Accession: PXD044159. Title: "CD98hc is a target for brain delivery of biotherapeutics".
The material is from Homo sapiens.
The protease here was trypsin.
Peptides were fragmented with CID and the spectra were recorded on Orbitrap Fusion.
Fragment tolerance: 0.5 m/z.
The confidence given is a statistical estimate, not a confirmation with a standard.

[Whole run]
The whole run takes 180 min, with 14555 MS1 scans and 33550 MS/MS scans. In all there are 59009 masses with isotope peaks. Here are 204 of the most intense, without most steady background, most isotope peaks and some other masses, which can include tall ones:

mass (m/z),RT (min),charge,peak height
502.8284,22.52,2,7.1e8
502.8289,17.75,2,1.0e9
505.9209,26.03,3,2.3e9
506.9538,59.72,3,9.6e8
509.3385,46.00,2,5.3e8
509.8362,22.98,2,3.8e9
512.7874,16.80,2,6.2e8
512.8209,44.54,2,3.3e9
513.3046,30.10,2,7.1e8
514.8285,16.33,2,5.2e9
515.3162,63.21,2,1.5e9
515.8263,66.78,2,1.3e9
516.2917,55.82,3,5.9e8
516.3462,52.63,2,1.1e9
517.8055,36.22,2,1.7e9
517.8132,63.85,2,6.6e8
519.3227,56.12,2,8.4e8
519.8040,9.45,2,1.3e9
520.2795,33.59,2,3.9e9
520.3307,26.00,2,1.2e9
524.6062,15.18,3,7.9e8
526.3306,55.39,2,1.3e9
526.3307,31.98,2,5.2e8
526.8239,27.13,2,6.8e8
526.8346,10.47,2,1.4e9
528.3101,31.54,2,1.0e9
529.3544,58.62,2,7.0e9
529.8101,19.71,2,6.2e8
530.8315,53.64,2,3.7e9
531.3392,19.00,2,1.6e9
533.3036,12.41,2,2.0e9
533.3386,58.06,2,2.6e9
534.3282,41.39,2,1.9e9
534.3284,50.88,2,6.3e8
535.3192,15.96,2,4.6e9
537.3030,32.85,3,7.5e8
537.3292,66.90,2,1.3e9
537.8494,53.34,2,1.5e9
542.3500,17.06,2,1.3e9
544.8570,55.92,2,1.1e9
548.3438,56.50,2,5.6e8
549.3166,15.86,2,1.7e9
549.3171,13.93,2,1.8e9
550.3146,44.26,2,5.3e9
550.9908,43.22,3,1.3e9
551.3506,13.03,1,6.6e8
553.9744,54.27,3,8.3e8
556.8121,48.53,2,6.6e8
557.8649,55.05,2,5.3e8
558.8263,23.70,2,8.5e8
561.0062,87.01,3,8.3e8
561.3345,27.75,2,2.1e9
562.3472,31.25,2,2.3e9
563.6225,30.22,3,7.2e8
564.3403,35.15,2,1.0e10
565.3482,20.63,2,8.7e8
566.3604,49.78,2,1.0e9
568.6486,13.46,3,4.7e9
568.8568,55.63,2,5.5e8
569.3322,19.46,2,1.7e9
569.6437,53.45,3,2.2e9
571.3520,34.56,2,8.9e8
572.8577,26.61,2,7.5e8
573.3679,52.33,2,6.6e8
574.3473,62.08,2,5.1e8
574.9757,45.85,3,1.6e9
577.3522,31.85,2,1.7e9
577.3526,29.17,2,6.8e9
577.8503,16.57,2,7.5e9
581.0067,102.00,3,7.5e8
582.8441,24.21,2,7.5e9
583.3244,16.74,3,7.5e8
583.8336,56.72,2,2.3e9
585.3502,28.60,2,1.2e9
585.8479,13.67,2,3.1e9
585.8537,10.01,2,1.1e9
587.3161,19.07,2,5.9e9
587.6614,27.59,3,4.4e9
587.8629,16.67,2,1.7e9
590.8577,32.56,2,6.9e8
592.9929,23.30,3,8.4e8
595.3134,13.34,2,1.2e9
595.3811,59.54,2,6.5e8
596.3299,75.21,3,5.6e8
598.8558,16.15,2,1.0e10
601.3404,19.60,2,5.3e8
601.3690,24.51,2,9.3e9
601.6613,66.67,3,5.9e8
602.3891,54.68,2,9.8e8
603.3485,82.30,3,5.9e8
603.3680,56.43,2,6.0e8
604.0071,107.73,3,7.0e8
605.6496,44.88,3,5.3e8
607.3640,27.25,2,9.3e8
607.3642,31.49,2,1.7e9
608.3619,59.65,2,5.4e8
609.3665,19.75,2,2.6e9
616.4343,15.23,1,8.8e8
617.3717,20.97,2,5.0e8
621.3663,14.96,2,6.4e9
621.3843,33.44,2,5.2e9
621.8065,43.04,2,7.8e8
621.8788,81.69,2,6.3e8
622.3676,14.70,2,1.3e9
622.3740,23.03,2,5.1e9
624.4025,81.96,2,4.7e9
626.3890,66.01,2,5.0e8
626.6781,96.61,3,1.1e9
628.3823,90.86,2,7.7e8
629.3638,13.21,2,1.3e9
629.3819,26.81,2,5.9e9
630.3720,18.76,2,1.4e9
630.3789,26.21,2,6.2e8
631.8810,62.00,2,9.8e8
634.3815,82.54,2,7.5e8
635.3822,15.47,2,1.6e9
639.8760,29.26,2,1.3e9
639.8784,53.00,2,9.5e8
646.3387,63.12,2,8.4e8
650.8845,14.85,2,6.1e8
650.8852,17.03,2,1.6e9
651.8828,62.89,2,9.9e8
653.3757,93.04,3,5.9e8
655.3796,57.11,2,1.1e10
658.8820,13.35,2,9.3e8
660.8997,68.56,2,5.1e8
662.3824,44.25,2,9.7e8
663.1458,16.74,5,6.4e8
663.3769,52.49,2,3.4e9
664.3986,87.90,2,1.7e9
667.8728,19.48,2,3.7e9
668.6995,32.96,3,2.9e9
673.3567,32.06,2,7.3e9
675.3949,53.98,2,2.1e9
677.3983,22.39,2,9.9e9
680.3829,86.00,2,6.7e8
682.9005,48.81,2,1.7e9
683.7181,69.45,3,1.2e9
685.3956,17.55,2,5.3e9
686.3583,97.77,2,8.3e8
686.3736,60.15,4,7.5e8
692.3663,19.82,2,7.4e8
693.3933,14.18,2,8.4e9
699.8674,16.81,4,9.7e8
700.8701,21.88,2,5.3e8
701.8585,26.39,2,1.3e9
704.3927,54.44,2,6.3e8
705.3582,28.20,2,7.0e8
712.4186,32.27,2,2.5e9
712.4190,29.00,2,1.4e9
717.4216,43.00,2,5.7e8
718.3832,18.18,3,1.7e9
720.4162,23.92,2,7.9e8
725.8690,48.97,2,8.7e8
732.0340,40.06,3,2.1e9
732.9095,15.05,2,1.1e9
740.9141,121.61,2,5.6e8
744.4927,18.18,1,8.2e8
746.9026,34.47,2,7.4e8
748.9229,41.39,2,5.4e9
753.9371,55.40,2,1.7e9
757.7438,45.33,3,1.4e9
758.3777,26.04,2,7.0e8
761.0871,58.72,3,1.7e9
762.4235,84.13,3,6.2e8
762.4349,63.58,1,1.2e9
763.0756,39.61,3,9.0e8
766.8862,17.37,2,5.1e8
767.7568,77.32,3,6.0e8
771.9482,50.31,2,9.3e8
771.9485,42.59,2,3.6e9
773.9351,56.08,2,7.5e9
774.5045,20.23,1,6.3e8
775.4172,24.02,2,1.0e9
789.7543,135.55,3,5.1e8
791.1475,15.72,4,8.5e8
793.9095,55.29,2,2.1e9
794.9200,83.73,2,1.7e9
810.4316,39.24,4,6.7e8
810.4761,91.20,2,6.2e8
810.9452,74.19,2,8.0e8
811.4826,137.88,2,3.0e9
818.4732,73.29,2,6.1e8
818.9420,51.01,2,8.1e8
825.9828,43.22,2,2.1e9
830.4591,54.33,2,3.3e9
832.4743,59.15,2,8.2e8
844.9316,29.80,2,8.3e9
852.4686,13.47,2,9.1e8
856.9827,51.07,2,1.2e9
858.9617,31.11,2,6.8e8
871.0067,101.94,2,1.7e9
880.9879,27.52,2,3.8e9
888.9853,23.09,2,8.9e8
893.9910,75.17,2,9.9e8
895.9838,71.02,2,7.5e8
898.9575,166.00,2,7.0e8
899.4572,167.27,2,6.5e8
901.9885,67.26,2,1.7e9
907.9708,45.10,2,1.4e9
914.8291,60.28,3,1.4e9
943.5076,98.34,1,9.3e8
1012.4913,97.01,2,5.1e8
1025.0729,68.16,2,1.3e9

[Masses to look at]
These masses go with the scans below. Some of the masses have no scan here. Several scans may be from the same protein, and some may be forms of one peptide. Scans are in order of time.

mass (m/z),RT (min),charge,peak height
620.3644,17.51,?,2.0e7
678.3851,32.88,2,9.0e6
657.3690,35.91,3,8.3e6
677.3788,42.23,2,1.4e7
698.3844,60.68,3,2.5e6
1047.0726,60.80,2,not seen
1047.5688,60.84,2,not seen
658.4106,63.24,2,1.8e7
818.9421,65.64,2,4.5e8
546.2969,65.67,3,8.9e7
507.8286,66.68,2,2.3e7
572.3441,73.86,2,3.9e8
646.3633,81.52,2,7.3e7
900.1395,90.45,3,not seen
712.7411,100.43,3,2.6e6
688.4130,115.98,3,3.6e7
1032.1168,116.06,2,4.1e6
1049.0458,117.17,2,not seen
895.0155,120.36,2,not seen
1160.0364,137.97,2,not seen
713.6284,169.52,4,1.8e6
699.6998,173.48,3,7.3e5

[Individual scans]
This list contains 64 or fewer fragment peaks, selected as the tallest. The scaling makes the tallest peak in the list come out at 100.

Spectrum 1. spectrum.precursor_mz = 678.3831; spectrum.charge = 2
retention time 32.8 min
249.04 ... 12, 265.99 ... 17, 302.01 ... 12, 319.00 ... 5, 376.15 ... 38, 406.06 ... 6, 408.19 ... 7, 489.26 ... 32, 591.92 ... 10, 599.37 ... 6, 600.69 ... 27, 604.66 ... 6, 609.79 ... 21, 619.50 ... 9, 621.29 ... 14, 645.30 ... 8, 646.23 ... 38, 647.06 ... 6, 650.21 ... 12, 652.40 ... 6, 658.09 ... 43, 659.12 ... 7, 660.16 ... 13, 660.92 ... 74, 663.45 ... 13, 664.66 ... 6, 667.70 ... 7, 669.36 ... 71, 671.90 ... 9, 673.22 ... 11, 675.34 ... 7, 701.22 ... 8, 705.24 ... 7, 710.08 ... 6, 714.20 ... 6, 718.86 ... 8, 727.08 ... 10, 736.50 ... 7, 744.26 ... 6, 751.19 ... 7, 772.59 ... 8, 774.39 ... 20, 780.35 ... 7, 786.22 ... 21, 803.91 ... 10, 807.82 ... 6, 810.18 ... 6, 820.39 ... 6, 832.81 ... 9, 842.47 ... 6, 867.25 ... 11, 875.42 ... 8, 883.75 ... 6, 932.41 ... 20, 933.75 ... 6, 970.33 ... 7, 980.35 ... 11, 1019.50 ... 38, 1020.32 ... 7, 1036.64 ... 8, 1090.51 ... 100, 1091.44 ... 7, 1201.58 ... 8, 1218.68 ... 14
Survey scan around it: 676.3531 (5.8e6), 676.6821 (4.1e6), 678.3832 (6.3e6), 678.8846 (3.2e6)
Ion assignments: y1 +K(+229.16) 376.15, y2 +L 489.26, y3 +W 675.34, y4 +V 774.39, y5 +T 875.42, y6 +G 932.41, y7 +S 1019.50, y8 +A 1090.51, y9 +Q 1218.68, y9++ 609.79, b2 +HQ 265.99, b8 867.25, b9 +L 980.35, y9-NH3 1201.58, y9-H2O++ 600.69, b2-NH3 249.04, b3-H2O 319.00, b4-H2O 406.06, parent-H2O++ 669.36, y7 isotope 1020.32, y8 isotope 1091.44
Proposed sequence: HQASGTVWLK(+229.16), probability 0.99
Protein: Integrin alpha-7 (ITGA7, Q13683)

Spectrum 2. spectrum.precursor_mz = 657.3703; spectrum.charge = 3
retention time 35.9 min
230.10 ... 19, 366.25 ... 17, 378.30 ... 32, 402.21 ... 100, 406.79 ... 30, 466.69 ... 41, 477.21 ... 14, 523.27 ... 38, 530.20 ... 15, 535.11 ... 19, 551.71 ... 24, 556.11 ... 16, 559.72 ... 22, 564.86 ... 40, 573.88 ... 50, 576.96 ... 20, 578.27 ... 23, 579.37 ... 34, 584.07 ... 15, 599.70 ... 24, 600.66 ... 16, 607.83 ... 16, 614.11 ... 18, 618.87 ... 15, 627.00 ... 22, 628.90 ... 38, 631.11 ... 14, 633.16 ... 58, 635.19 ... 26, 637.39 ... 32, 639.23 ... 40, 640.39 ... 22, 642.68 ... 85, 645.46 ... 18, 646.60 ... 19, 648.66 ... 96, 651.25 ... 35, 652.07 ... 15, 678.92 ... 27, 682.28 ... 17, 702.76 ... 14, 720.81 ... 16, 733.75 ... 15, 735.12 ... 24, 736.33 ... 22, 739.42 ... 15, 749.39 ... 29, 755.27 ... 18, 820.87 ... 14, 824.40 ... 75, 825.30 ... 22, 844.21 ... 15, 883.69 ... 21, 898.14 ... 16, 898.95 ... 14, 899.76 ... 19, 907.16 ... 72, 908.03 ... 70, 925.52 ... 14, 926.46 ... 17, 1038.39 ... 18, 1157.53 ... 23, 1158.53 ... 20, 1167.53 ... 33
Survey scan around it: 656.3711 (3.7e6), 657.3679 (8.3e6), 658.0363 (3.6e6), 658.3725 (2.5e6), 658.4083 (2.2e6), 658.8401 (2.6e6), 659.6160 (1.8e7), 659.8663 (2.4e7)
Ion assignments: y4 477.21, y7 +PLH 824.40, y8 +T 925.52, y9 +L 1038.39, y10 +E 1167.53, y12++ +K(+229.16)D 820.87, b3++ +(+229.16)-TK(+229.16)D 402.21, b4++ +E 466.69, b5++ +L 523.27, b6++ +T 573.88, b8++ +PL 678.92, b6-H2O++ 564.86, y5 or b7-NH3++ 614.11, y7 isotope 825.30
Proposed sequence: (+229.16)-TK(+229.16)DELTPLHC(+57.02)AAR, probability 0.99
Protein: Ankyrin-1 (ANK1, P16157)

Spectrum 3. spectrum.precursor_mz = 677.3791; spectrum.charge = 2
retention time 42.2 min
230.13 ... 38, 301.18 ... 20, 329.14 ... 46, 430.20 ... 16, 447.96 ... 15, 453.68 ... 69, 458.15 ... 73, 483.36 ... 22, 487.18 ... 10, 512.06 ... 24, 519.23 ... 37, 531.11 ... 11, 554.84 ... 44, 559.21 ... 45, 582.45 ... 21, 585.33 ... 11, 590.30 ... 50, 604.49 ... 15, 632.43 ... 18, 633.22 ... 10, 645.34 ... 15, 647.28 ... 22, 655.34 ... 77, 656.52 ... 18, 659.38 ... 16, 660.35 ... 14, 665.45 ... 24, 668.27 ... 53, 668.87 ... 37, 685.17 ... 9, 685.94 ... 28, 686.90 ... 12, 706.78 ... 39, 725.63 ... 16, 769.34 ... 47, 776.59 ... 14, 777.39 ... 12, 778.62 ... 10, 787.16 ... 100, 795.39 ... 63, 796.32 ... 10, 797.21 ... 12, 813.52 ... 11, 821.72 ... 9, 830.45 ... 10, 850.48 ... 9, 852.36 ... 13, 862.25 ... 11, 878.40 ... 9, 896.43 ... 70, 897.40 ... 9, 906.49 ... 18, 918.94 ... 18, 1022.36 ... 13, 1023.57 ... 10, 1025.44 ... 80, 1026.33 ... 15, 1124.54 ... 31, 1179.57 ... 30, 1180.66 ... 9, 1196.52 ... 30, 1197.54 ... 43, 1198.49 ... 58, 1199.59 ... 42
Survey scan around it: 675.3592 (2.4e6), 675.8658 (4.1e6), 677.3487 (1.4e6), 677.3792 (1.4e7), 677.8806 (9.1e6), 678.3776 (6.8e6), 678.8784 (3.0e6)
Ion assignments: y5 585.33, y7 +PL 795.39, y8 +T 896.43, y9 +E 1025.44, b1 +(+229.16)-V 329.14, b2 +E 458.15, b3 +T 559.21, b5 +PL 769.34, b6 +H 906.49, b6++ 453.68, b7++ +M 519.23, b8++ +A 554.84, b9 +A 1179.57, b9++ 590.30, a1 301.18, a2 430.20, y8-H2O or a6 878.40, parent-H2O++ 668.27, y7 isotope 796.32, y8 isotope 897.40, y9 isotope 1026.33, b9 isotope 1180.66
Proposed sequence: (+229.16)-VETPLHMAAR, probability 0.99
Protein: Ankyrin-1 (ANK1, P16157)

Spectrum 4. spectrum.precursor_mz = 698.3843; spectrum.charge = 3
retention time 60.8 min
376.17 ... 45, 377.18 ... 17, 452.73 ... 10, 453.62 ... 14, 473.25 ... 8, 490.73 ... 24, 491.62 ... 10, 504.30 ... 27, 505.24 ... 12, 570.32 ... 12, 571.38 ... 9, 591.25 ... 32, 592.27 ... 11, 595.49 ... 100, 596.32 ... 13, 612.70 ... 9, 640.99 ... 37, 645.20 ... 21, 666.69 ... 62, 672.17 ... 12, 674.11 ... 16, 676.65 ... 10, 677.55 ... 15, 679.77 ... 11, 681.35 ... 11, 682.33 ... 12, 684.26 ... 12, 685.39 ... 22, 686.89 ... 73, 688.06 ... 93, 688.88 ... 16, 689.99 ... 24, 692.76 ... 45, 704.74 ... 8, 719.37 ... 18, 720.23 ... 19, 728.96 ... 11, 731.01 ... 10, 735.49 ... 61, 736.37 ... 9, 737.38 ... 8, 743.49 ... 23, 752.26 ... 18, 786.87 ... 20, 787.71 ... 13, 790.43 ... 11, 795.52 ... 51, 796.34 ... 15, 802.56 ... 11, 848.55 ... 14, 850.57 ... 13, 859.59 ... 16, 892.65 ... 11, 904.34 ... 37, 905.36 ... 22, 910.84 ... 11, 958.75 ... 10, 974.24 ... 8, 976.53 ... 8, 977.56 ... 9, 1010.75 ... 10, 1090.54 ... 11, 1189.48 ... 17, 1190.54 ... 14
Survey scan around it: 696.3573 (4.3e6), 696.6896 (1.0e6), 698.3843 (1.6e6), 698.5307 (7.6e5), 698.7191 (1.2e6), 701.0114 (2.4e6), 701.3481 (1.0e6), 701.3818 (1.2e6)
Ion assignments: y1 +K(+229.16) 376.17, y2 +Q 504.30, y3 +S 591.25, y4 +Q 719.37, y5 +A 790.43, y6 +N 904.34, y11++ 704.74, b4 685.39, b5 +Y 848.55, b7 +GA 976.53, b8 +N 1090.54, b9 +V 1189.48, b9++ 595.49, b11++ +NA 688.06, b13++ +QS 795.52, y2 isotope 505.24, y3 isotope 592.27, b9 isotope 1190.54
Proposed sequence: (+229.16)-ELVNYGANVNAQSQK(+229.16), probability 0.99
Protein: Ankyrin-1 (ANK1, P16157)

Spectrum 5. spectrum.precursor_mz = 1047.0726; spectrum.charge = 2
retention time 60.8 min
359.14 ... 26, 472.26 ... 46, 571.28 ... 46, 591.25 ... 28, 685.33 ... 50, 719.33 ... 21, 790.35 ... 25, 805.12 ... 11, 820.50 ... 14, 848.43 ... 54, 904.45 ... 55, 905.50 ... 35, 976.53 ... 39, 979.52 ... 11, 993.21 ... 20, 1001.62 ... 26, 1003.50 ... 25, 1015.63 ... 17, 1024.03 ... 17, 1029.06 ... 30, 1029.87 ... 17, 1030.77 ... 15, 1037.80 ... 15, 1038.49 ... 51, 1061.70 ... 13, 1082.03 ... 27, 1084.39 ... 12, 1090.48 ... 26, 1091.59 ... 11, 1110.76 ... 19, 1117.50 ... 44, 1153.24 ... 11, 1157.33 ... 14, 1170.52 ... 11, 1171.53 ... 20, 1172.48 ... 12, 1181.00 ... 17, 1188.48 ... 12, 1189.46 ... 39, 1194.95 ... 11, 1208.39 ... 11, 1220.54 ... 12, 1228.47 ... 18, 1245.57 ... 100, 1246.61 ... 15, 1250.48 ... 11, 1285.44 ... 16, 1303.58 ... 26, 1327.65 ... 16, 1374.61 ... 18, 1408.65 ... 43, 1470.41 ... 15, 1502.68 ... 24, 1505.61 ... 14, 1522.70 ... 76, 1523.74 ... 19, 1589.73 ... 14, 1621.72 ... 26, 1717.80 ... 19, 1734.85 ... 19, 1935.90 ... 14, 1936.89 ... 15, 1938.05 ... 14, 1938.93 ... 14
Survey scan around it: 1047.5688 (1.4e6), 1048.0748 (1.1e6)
Same neutral mass as scan 4, in a different charge state and at about the same time. Shared peaks include that scan's b5, b7, b8, b9, y3, y4, y5 and y6.
Ion assignments: y3 +SQK(+229.16) 591.25, y4 +Q 719.33, y5 +A 790.35, y6 +N 904.45, y7 +V 1003.50, y8 +N 1117.50, y9 +A 1188.48, y10 +G 1245.57, y11 +Y 1408.65, y12 +N 1522.70, y13 +V 1621.72, y14 +L 1734.85, b1 +(+229.16)-E 359.14, b2 +L 472.26, b3 +V 571.28, b4 +N 685.33, b5 +Y 848.43, b7 +GA 976.53, b8 +N 1090.48, b9 +V 1189.46, b10 +N 1303.58, b11 +A 1374.61, b12 +Q 1502.68, b13 +S 1589.73, b14 +Q 1717.80, y9-H2O 1170.52, y10-NH3 1228.47, y12-NH3 1505.61, b9-H2O or y9-NH3 1171.53, parent-H2O++ 1037.80, y6 isotope 905.50, b8 isotope 1091.59, y10 isotope 1246.61, y12 isotope 1523.74
Proposed sequence: (+229.16)-ELVNYGANVNAQSQK(+229.16), probability 0.99
Protein: Ankyrin-1 (ANK1, P16157)

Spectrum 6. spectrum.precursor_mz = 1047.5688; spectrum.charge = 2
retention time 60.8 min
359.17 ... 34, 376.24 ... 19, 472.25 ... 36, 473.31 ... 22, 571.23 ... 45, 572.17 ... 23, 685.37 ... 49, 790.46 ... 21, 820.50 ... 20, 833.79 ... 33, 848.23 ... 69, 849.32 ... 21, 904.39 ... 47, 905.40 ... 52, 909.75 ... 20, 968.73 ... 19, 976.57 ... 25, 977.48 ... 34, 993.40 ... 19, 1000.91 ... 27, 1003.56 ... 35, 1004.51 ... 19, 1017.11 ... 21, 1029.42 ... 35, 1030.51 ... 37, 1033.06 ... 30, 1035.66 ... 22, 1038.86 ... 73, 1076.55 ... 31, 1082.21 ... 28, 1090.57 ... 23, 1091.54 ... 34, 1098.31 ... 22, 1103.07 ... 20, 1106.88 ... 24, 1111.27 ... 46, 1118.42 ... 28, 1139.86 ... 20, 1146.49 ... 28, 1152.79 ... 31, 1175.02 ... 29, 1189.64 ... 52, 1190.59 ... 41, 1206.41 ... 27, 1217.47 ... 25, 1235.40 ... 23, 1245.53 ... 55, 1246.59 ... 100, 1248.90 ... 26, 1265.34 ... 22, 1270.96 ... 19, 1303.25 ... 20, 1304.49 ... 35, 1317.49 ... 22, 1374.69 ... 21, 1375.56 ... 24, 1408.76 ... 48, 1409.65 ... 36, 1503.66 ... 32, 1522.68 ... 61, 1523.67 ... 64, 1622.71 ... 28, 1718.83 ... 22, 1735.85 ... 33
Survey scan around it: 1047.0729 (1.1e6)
Relative to scan 4, this peptide measures about 0.99 Da heavier. The peaks in common include that scan's b4, b7, y1, y5 and y6.
Ion assignments: y1 +K(+229.16) 376.24, y5 790.46, y6 +N 904.39, y7 +V 1003.56, y8 +N(+0.98) 1118.42, y9 +A 1189.64, y10 +G 1246.59, y11 +Y 1409.65, y12 +N 1523.67, y13 +V 1622.71, y14 +L 1735.85, b1 +(+229.16)-E 359.17, b2 +L 472.25, b3 +V 571.23, b4 +N 685.37, b6 +YG 905.40, b7 +A 976.57, b8 +N(+0.98) 1091.54, b10 +VN 1304.49, b11 +A 1375.56, b12 +Q 1503.66, b14 +SQ 1718.83, a5 820.50, parent-H2O++ 1038.86, b3 isotope 572.17, y7 isotope 1004.51
Proposed sequence: (+229.16)-ELVNYGAN(+0.98)VNAQSQK(+229.16), probability 0.95
Protein: Ankyrin-1 (ANK1, P16157)

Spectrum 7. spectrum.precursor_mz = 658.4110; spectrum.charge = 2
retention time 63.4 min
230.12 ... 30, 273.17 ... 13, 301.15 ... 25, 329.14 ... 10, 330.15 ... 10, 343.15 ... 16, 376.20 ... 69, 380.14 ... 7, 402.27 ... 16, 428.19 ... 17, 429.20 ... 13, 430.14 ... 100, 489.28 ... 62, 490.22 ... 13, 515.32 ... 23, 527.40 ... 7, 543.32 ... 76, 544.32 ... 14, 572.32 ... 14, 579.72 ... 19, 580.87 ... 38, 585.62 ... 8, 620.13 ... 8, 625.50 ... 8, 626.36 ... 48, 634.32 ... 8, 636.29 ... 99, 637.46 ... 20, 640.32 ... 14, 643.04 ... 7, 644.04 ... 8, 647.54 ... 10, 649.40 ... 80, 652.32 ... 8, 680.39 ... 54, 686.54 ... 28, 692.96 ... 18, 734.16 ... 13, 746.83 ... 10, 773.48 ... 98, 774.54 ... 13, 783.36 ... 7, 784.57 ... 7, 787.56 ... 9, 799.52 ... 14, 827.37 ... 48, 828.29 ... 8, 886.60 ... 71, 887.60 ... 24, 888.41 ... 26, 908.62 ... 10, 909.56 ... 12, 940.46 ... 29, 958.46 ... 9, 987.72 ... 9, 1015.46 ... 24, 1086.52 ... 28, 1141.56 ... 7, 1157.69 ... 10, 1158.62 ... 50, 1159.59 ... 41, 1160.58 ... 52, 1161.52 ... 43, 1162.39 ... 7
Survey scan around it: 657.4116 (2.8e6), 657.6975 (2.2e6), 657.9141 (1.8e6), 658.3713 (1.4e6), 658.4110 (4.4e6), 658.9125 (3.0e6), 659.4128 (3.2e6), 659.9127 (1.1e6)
Ion assignments: y1 +K(+229.16) 376.20, y2 +L 489.28, y3 +F 636.29, y4 +H 773.48, y5 +I 886.60, y6 +E 1015.46, b1 +(+229.16)-A 301.15, b2 +E 430.14, b3 +I 543.32, b4 +H 680.39, b5 +F 827.37, b6 +L 940.46, a1 273.17, a2 402.27, a3 515.32, a4 652.32, parent-H2O++ 649.40, y2 isotope 490.22, b3 isotope 544.32, y3 isotope 637.46, y4 isotope 774.54, b5 isotope 828.29, y5 isotope 887.60
Proposed sequence: (+229.16)-AEIHFLK(+229.16), probability 0.99
Protein: Integrin alpha-7 (ITGA7, Q13683)

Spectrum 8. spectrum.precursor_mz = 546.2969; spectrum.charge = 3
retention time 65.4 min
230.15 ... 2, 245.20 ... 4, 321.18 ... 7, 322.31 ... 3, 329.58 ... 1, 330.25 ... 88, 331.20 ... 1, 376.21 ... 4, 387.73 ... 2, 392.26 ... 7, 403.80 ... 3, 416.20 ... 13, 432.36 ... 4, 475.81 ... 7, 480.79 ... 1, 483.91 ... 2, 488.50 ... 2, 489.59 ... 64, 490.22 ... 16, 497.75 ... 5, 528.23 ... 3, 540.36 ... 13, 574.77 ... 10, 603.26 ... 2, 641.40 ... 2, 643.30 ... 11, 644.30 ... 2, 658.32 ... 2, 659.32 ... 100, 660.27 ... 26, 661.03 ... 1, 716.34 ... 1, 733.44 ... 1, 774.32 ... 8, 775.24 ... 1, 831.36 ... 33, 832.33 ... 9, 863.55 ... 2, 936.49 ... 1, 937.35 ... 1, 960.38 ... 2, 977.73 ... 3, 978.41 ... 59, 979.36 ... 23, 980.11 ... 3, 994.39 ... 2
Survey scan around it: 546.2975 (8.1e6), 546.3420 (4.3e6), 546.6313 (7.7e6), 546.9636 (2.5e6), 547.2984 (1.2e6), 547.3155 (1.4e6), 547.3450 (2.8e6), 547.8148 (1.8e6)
Ion assignments: y1 +K(+229.16) 376.21, y2++ +L 245.20, b6 977.73, b8++ +GN 574.77, y4-NH3 643.30, a2 432.36, b6++ or y2 489.59, y4-NH3 isotope 644.30
Proposed sequence: (+229.16)-DDPFC(+57.02)IGNLK(+229.16), probability 0.99
Protein: Dystonin (DST, Q03001)

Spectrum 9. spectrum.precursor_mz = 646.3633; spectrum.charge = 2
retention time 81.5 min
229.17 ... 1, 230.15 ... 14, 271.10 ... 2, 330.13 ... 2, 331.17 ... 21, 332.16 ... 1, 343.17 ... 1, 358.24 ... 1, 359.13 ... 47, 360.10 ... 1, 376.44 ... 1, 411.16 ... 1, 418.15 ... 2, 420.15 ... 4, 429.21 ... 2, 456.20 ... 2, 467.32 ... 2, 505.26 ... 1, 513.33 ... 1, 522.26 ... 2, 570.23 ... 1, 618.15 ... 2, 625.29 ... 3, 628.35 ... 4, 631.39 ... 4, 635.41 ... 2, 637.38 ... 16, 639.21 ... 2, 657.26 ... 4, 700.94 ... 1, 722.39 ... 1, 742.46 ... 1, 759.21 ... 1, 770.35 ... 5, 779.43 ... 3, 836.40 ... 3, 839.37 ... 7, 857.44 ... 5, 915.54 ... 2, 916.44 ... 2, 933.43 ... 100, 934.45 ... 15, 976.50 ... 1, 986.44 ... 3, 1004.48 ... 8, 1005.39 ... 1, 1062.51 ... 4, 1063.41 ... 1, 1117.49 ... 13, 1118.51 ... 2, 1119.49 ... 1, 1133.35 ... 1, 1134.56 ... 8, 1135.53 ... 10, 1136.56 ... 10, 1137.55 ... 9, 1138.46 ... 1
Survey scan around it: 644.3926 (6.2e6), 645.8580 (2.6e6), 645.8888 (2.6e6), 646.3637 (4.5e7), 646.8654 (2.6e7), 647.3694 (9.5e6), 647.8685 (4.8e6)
Ion assignments: y7 779.43, y8 +G 836.40, y9 +P 933.43, b1 +(+229.16)-E 359.13, b5 657.26, b6 +L 770.35, b7 +S 857.44, b8 +F 1004.48, b9 +L 1117.49, y9-H2O 915.54, b7-H2O 839.37, b8-H2O 986.44, a1 331.17, parent-H2O++ 637.38, b1 isotope 360.10, y9 isotope 934.45, b8 isotope 1005.39, b9 isotope 1118.51
Proposed sequence: (+229.16)-EPGGSLSFLR, probability 0.99
Protein: Ankyrin-1 (ANK1, P16157)

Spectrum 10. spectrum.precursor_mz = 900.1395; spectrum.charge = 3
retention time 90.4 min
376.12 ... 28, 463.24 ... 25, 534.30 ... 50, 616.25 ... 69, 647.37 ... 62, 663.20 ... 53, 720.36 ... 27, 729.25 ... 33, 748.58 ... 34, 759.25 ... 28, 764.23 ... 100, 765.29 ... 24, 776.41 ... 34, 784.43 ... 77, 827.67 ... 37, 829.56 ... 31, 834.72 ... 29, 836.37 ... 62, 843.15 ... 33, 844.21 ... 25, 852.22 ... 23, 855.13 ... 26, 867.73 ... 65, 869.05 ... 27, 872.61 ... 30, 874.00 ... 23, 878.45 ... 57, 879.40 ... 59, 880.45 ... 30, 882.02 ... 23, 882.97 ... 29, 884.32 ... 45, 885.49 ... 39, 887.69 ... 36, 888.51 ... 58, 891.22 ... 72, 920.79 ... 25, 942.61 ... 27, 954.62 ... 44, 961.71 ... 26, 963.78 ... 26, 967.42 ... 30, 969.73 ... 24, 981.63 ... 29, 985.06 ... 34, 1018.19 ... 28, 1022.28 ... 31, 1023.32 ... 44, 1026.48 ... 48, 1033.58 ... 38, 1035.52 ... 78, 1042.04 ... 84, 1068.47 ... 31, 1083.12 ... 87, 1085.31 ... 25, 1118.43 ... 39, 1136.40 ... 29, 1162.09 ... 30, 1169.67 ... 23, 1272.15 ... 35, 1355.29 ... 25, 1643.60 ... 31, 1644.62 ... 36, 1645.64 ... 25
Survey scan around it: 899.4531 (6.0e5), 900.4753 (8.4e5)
Ion assignments: y1 +K(+229.16) 376.12, y2 +S 463.24, y3 +A 534.30, y4 +L 647.37, y5 +H 784.43, y7 +GL 954.62, y8 +N 1068.47, y14++ 878.45, y17++ +INT 1042.04, b4 616.25, b5 +I 729.25, b12++ 759.25, b17++ 1026.48, b18++ +L 1083.12, b19++ +A 1118.43, b20++ +S 1162.09, y14-H2O++ 869.05
Proposed sequence: (+229.16)-N(+0.98)GVDINTC(+57.02)NQNGLNGLHLASK(+229.16), probability 0.90
Protein: Ankyrin-1 (ANK1, P16157)

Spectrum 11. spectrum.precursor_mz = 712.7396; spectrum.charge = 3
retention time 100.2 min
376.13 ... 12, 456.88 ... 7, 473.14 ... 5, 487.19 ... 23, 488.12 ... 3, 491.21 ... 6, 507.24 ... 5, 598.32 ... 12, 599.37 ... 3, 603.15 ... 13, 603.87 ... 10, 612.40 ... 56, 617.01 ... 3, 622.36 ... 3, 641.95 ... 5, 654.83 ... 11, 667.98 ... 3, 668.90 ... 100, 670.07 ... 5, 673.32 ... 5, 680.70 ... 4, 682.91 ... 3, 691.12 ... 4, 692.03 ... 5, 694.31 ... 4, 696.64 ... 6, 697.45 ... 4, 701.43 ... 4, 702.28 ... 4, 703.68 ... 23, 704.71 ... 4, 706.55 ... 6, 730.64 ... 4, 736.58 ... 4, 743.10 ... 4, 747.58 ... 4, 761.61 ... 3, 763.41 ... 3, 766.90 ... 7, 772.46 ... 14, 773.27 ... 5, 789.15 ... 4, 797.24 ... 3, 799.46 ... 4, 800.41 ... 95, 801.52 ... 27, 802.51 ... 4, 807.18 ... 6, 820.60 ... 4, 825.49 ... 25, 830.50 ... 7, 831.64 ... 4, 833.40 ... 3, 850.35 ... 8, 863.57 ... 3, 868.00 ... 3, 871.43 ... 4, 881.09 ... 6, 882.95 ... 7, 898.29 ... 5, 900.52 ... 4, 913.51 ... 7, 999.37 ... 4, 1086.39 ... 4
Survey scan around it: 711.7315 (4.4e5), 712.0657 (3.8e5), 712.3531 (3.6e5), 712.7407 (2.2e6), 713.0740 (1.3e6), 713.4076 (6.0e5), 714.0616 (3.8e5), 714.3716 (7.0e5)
Ion assignments: y1 +K(+229.16) 376.13, y2 +D 491.21, y5 +PVL 800.41, y6 +I 913.51, y13++ 825.49, y14++ +D 882.95, b3 +(+229.16)-AAD 487.19, b7 871.43, b8 +Q 999.37, b10++ +SH 612.40, b11++ +I 668.90, b13++ +PV 766.90, b10-H2O++ 603.15, b3 isotope 488.12, y5 isotope 801.52
Proposed sequence: (+229.16)-AADPSSLQSHIPVLDK(+229.16), probability 0.99
Protein: Dystonin (DST, Q03001)

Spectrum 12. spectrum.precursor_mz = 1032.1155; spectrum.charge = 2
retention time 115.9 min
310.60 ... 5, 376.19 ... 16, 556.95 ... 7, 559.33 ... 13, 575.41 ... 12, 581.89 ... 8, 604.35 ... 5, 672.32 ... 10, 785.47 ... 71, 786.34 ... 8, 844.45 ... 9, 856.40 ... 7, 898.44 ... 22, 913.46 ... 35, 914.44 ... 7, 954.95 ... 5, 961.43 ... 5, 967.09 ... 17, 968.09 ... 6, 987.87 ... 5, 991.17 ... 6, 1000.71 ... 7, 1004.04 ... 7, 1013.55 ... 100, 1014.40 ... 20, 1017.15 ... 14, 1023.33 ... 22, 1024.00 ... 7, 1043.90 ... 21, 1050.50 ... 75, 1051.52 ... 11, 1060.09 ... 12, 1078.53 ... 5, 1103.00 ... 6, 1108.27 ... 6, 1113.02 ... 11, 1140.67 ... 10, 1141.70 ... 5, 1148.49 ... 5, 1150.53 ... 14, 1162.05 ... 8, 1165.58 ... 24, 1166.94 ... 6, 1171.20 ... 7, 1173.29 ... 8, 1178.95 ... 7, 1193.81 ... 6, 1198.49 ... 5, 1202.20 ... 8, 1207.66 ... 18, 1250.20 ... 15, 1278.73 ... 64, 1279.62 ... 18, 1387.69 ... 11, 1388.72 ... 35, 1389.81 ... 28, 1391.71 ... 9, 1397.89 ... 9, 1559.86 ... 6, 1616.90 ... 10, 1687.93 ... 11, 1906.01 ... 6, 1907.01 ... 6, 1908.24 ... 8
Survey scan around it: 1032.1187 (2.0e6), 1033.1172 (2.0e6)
Ion assignments: y1 +K(+229.16) 376.19, y3 +QA 575.41, y6 +API 856.40, y7 +G 913.46, y8 +H 1050.50, y9 +D 1165.58, y10 +L 1278.73, y11 +L 1391.71, b3 +(+229.16)-ISE 559.33, b4 +I 672.32, b6 +LL 898.44, b7 +D 1013.55, b8 +H 1150.53, b9 +G 1207.66, b9++ 604.35, b13 1616.90, b14 +A 1687.93, b14++ 844.45, y9-NH3 1148.49, y5 or b5 785.47, parent-H2O++ 1023.33, y7 isotope 914.44, b7 isotope 1014.40, y8 isotope 1051.52, y10 isotope 1279.62
Proposed sequence: (+229.16)-ISEILLDHGAPIQAK(+229.16), probability 0.99
Protein: Ankyrin-1 (ANK1, P16157)

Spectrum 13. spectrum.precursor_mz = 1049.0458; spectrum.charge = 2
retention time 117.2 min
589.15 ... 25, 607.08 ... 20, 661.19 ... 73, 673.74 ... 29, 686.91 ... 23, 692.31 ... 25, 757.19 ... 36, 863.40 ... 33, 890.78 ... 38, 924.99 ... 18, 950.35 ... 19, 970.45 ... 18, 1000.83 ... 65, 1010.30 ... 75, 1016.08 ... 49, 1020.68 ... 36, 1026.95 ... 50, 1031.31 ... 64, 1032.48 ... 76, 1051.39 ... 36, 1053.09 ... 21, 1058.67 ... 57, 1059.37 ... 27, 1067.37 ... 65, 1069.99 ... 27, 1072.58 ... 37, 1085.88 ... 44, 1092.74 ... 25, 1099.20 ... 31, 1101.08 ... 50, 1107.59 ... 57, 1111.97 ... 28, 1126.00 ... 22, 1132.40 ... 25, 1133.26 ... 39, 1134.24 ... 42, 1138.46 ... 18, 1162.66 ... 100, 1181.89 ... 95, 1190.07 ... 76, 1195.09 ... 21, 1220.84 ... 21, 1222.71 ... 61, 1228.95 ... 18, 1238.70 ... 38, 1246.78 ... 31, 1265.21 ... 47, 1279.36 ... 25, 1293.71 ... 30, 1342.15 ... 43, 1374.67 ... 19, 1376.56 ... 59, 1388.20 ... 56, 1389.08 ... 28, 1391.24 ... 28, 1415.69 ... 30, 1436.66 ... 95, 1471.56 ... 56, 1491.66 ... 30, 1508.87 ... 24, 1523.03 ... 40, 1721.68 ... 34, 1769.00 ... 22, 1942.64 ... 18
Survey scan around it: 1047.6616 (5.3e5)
Ion assignments: y3 +NVK(+229.16) 589.15, y10 1436.66, y13 +C(+57.02)GD 1769.00, b4 661.19, b6 +AM 863.40, b7 +F 1010.30, b8 +Q 1138.46, b13 1721.68
Proposed sequence: (+229.16)-VC(+57.02)GDAMFQLQENVK(+229.16), probability 0.90
Protein: Integrin alpha-7 (ITGA7, Q13683)

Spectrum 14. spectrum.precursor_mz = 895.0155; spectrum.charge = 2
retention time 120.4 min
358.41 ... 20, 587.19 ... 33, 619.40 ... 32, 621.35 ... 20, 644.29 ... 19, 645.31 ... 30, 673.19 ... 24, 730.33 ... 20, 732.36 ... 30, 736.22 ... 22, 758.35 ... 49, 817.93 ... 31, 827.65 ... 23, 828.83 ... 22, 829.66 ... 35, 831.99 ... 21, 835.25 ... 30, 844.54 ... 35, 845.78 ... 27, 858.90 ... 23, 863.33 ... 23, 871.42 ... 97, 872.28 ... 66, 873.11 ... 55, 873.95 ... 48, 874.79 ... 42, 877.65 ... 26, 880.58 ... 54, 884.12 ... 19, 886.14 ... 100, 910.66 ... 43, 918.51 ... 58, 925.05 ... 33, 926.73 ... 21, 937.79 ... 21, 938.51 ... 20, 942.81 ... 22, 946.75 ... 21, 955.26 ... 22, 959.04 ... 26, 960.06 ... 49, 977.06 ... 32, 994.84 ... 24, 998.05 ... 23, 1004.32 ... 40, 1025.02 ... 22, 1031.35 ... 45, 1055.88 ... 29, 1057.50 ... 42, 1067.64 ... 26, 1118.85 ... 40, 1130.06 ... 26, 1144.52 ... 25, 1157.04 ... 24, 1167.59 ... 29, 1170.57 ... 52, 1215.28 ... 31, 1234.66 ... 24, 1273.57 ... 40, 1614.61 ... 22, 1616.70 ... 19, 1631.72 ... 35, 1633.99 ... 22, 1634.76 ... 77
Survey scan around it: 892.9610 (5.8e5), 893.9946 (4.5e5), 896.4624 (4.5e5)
Ion assignments: y3 +NEK(+229.16) 619.40, y4 +L 732.36, y5 +W 918.51, y6 +I 1031.35, y7 +L 1144.52, y8 +E 1273.57, b4 645.31, b5 +L 758.35, b6 +I 871.42, b7 +W 1057.50, b8 +L 1170.57, a5 730.33, parent-H2O++ 886.14, b6 isotope 872.28
Proposed sequence: (+229.16)-ATNELIWLNEK(+229.16), probability 0.99
Protein: Dystonin (DST, Q03001)

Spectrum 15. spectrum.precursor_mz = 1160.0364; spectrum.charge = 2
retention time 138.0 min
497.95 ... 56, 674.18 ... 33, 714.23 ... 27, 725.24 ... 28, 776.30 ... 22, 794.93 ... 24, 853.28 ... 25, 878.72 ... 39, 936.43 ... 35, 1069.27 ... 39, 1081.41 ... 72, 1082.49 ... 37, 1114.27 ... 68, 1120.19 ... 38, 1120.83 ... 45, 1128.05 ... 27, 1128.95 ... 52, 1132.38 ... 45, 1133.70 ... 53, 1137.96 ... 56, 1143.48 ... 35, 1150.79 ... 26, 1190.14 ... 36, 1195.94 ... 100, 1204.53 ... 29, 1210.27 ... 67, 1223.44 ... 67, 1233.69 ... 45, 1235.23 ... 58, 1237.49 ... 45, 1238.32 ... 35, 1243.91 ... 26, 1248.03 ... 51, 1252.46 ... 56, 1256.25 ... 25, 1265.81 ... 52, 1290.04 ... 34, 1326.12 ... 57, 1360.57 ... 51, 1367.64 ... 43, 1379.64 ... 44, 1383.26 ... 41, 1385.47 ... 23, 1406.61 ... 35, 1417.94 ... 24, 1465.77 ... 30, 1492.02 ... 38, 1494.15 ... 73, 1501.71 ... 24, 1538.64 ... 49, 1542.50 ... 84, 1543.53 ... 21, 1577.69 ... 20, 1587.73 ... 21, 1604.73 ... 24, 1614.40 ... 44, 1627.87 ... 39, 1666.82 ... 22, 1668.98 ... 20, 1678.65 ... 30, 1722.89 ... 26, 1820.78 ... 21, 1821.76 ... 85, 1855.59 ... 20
Ion assignments: y13 1614.40, b6 776.30, b7 +C(+57.02) 936.43, b10 +PLS 1233.69, b13 +LEE 1604.73, b15 +TD 1820.78, parent-H2O++ 1150.79
Proposed sequence: (+229.16)-TGGLFAC(+57.02)PLSLEETDC(+57.02)YR(+0.98), probability 0.25 or (+229.16)-TGGLFAC(+57.02)PLSLEETDC(+57.02)YR as its M+1 isotope, probability 0.10
Protein: Integrin alpha-7 (ITGA7, Q13683), if the peptide is right

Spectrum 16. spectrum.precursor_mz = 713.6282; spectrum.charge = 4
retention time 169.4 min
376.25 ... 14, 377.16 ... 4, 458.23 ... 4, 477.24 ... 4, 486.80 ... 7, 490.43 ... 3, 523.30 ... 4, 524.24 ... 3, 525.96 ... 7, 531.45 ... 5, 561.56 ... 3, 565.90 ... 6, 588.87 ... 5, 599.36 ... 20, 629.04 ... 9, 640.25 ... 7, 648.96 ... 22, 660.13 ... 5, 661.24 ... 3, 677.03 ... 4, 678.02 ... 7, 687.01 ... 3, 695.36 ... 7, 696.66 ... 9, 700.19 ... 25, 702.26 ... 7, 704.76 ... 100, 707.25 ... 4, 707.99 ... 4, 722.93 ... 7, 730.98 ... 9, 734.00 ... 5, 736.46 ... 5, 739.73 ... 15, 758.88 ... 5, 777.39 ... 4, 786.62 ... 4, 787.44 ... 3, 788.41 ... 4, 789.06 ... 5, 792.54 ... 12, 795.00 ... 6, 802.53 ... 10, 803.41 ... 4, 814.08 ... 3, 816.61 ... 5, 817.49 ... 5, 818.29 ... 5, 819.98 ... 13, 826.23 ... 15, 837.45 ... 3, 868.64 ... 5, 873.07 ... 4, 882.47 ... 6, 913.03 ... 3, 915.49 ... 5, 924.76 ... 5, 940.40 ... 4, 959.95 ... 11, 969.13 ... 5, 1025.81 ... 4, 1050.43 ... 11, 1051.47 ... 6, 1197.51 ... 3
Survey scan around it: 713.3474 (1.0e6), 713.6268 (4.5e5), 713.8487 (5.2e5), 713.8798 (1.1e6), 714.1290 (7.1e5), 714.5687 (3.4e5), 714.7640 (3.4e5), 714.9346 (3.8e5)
Ion assignments: y1 +K(+229.16) 376.25, y2 +T 477.24, y5 +TGT 736.46, y10++ 704.76, y11++ +A 739.73, y16++ 969.13, b5 802.53, b6 +I 915.49, y11-H2O++ 730.98, y16-H2O++ 959.95, y1 isotope 377.16, b5 isotope 803.41
Proposed sequence: (+229.16)-LLC(+57.02)SVIGGTDQAQWEDITGTTK(+229.16), probability 0.90
Protein: Ankyrin-1 (ANK1, P16157)

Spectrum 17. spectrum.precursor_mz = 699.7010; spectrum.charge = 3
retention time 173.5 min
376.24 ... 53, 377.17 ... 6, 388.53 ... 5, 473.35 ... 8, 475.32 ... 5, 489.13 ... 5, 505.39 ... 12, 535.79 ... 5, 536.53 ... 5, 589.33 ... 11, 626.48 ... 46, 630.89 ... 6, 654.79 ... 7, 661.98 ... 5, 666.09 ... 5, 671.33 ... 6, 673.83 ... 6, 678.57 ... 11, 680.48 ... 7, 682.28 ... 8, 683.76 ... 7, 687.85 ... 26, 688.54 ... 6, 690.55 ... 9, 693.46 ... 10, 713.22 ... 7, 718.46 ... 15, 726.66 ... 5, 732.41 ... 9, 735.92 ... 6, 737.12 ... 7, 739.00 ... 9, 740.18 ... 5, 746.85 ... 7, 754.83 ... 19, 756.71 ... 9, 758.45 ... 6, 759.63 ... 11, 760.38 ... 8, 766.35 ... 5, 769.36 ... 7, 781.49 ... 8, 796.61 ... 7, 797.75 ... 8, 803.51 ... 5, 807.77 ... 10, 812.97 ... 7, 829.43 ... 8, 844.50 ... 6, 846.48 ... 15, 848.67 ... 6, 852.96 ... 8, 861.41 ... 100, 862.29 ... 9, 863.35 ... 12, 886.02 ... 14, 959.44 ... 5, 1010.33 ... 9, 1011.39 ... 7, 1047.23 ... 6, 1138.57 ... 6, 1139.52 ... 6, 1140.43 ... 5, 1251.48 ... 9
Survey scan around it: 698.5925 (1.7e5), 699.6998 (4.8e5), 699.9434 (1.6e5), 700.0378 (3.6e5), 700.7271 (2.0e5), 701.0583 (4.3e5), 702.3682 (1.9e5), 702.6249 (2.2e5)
Same neutral mass as scan 13, at another charge, but 56 min later. Recurring here: scan 13's b6, b7, b8 and y3.
Ion assignments: y1 +K(+229.16) 376.24, y2 +V 475.32, y3 +N 589.33, y4 +E 718.46, y5 +Q 846.48, y6 +L 959.44, b5 732.41, b6 +M 863.35, b7 +F 1010.33, b8 +Q 1138.57, b9 +L 1251.48, b9++ 626.48, b10++ +Q 690.55, b11++ +E 754.83, b13++ +NV 861.41, y5-NH3 829.43, y1 isotope 377.17, b7 isotope 1011.39
Proposed sequence: (+229.16)-VC(+57.02)GDAMFQLQENVK(+229.16), probability 0.99
Protein: Integrin alpha-7 (ITGA7, Q13683)

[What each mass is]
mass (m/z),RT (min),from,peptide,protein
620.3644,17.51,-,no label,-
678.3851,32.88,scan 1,HQASGTVWLK(+229.16),ITGA7
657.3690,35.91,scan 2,(+229.16)-TK(+229.16)DELTPLHC(+57.02)AAR,ANK1
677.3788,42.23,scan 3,(+229.16)-VETPLHMAAR,ANK1
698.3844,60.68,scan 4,(+229.16)-ELVNYGANVNAQSQK(+229.16),ANK1
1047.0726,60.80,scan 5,(+229.16)-ELVNYGANVNAQSQK(+229.16),ANK1
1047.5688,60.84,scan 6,(+229.16)-ELVNYGAN(+0.98)VNAQSQK(+229.16),ANK1
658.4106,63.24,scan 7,(+229.16)-AEIHFLK(+229.16),ITGA7
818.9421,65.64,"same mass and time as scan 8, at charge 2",(+229.16)-DDPFC(+57.02)IGNLK(+229.16),DST
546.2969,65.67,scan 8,(+229.16)-DDPFC(+57.02)IGNLK(+229.16),DST
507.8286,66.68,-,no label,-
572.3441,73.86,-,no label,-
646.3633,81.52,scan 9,(+229.16)-EPGGSLSFLR,ANK1
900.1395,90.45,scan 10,(+229.16)-N(+0.98)GVDINTC(+57.02)NQNGLNGLHLASK(+229.16),ANK1
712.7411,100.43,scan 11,(+229.16)-AADPSSLQSHIPVLDK(+229.16),DST
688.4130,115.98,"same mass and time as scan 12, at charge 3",(+229.16)-ISEILLDHGAPIQAK(+229.16),ANK1
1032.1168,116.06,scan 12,(+229.16)-ISEILLDHGAPIQAK(+229.16),ANK1
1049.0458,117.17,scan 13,(+229.16)-VC(+57.02)GDAMFQLQENVK(+229.16),ITGA7
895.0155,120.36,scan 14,(+229.16)-ATNELIWLNEK(+229.16),DST
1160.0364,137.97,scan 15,(+229.16)-TGGLFAC(+57.02)PLSLEETDC(+57.02)YR(+0.98) (only a guess),"ITGA7, if the peptide is right"
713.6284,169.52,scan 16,(+229.16)-LLC(+57.02)SVIGGTDQAQWEDITGTTK(+229.16),ANK1
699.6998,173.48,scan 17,(+229.16)-VC(+57.02)GDAMFQLQENVK(+229.16),ITGA7

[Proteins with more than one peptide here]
- Scans 1, 7, 13 and 17: 3 peptides of Integrin alpha-7 (ITGA7, Q13683). These scans cover residues 599-608, 614-627 and 672-678 of its 1181 residues. Scan 15 may belong here too.
- Scans 2, 3, 4, 5, 6, 9, 10, 12 and 16: 7 peptides of Ankyrin-1 (ANK1, P16157). These scans cover residues 34-54, 96-110, 269-281, 287-301, 437-446, 1172-1193 and 1335-1344 of its 1881 residues.
- Scans 8, 11 and 14: 3 peptides of Dystonin (DST, Q03001). These scans cover residues 708-718, 3221-3230 and 7101-7116 of its 7570 residues.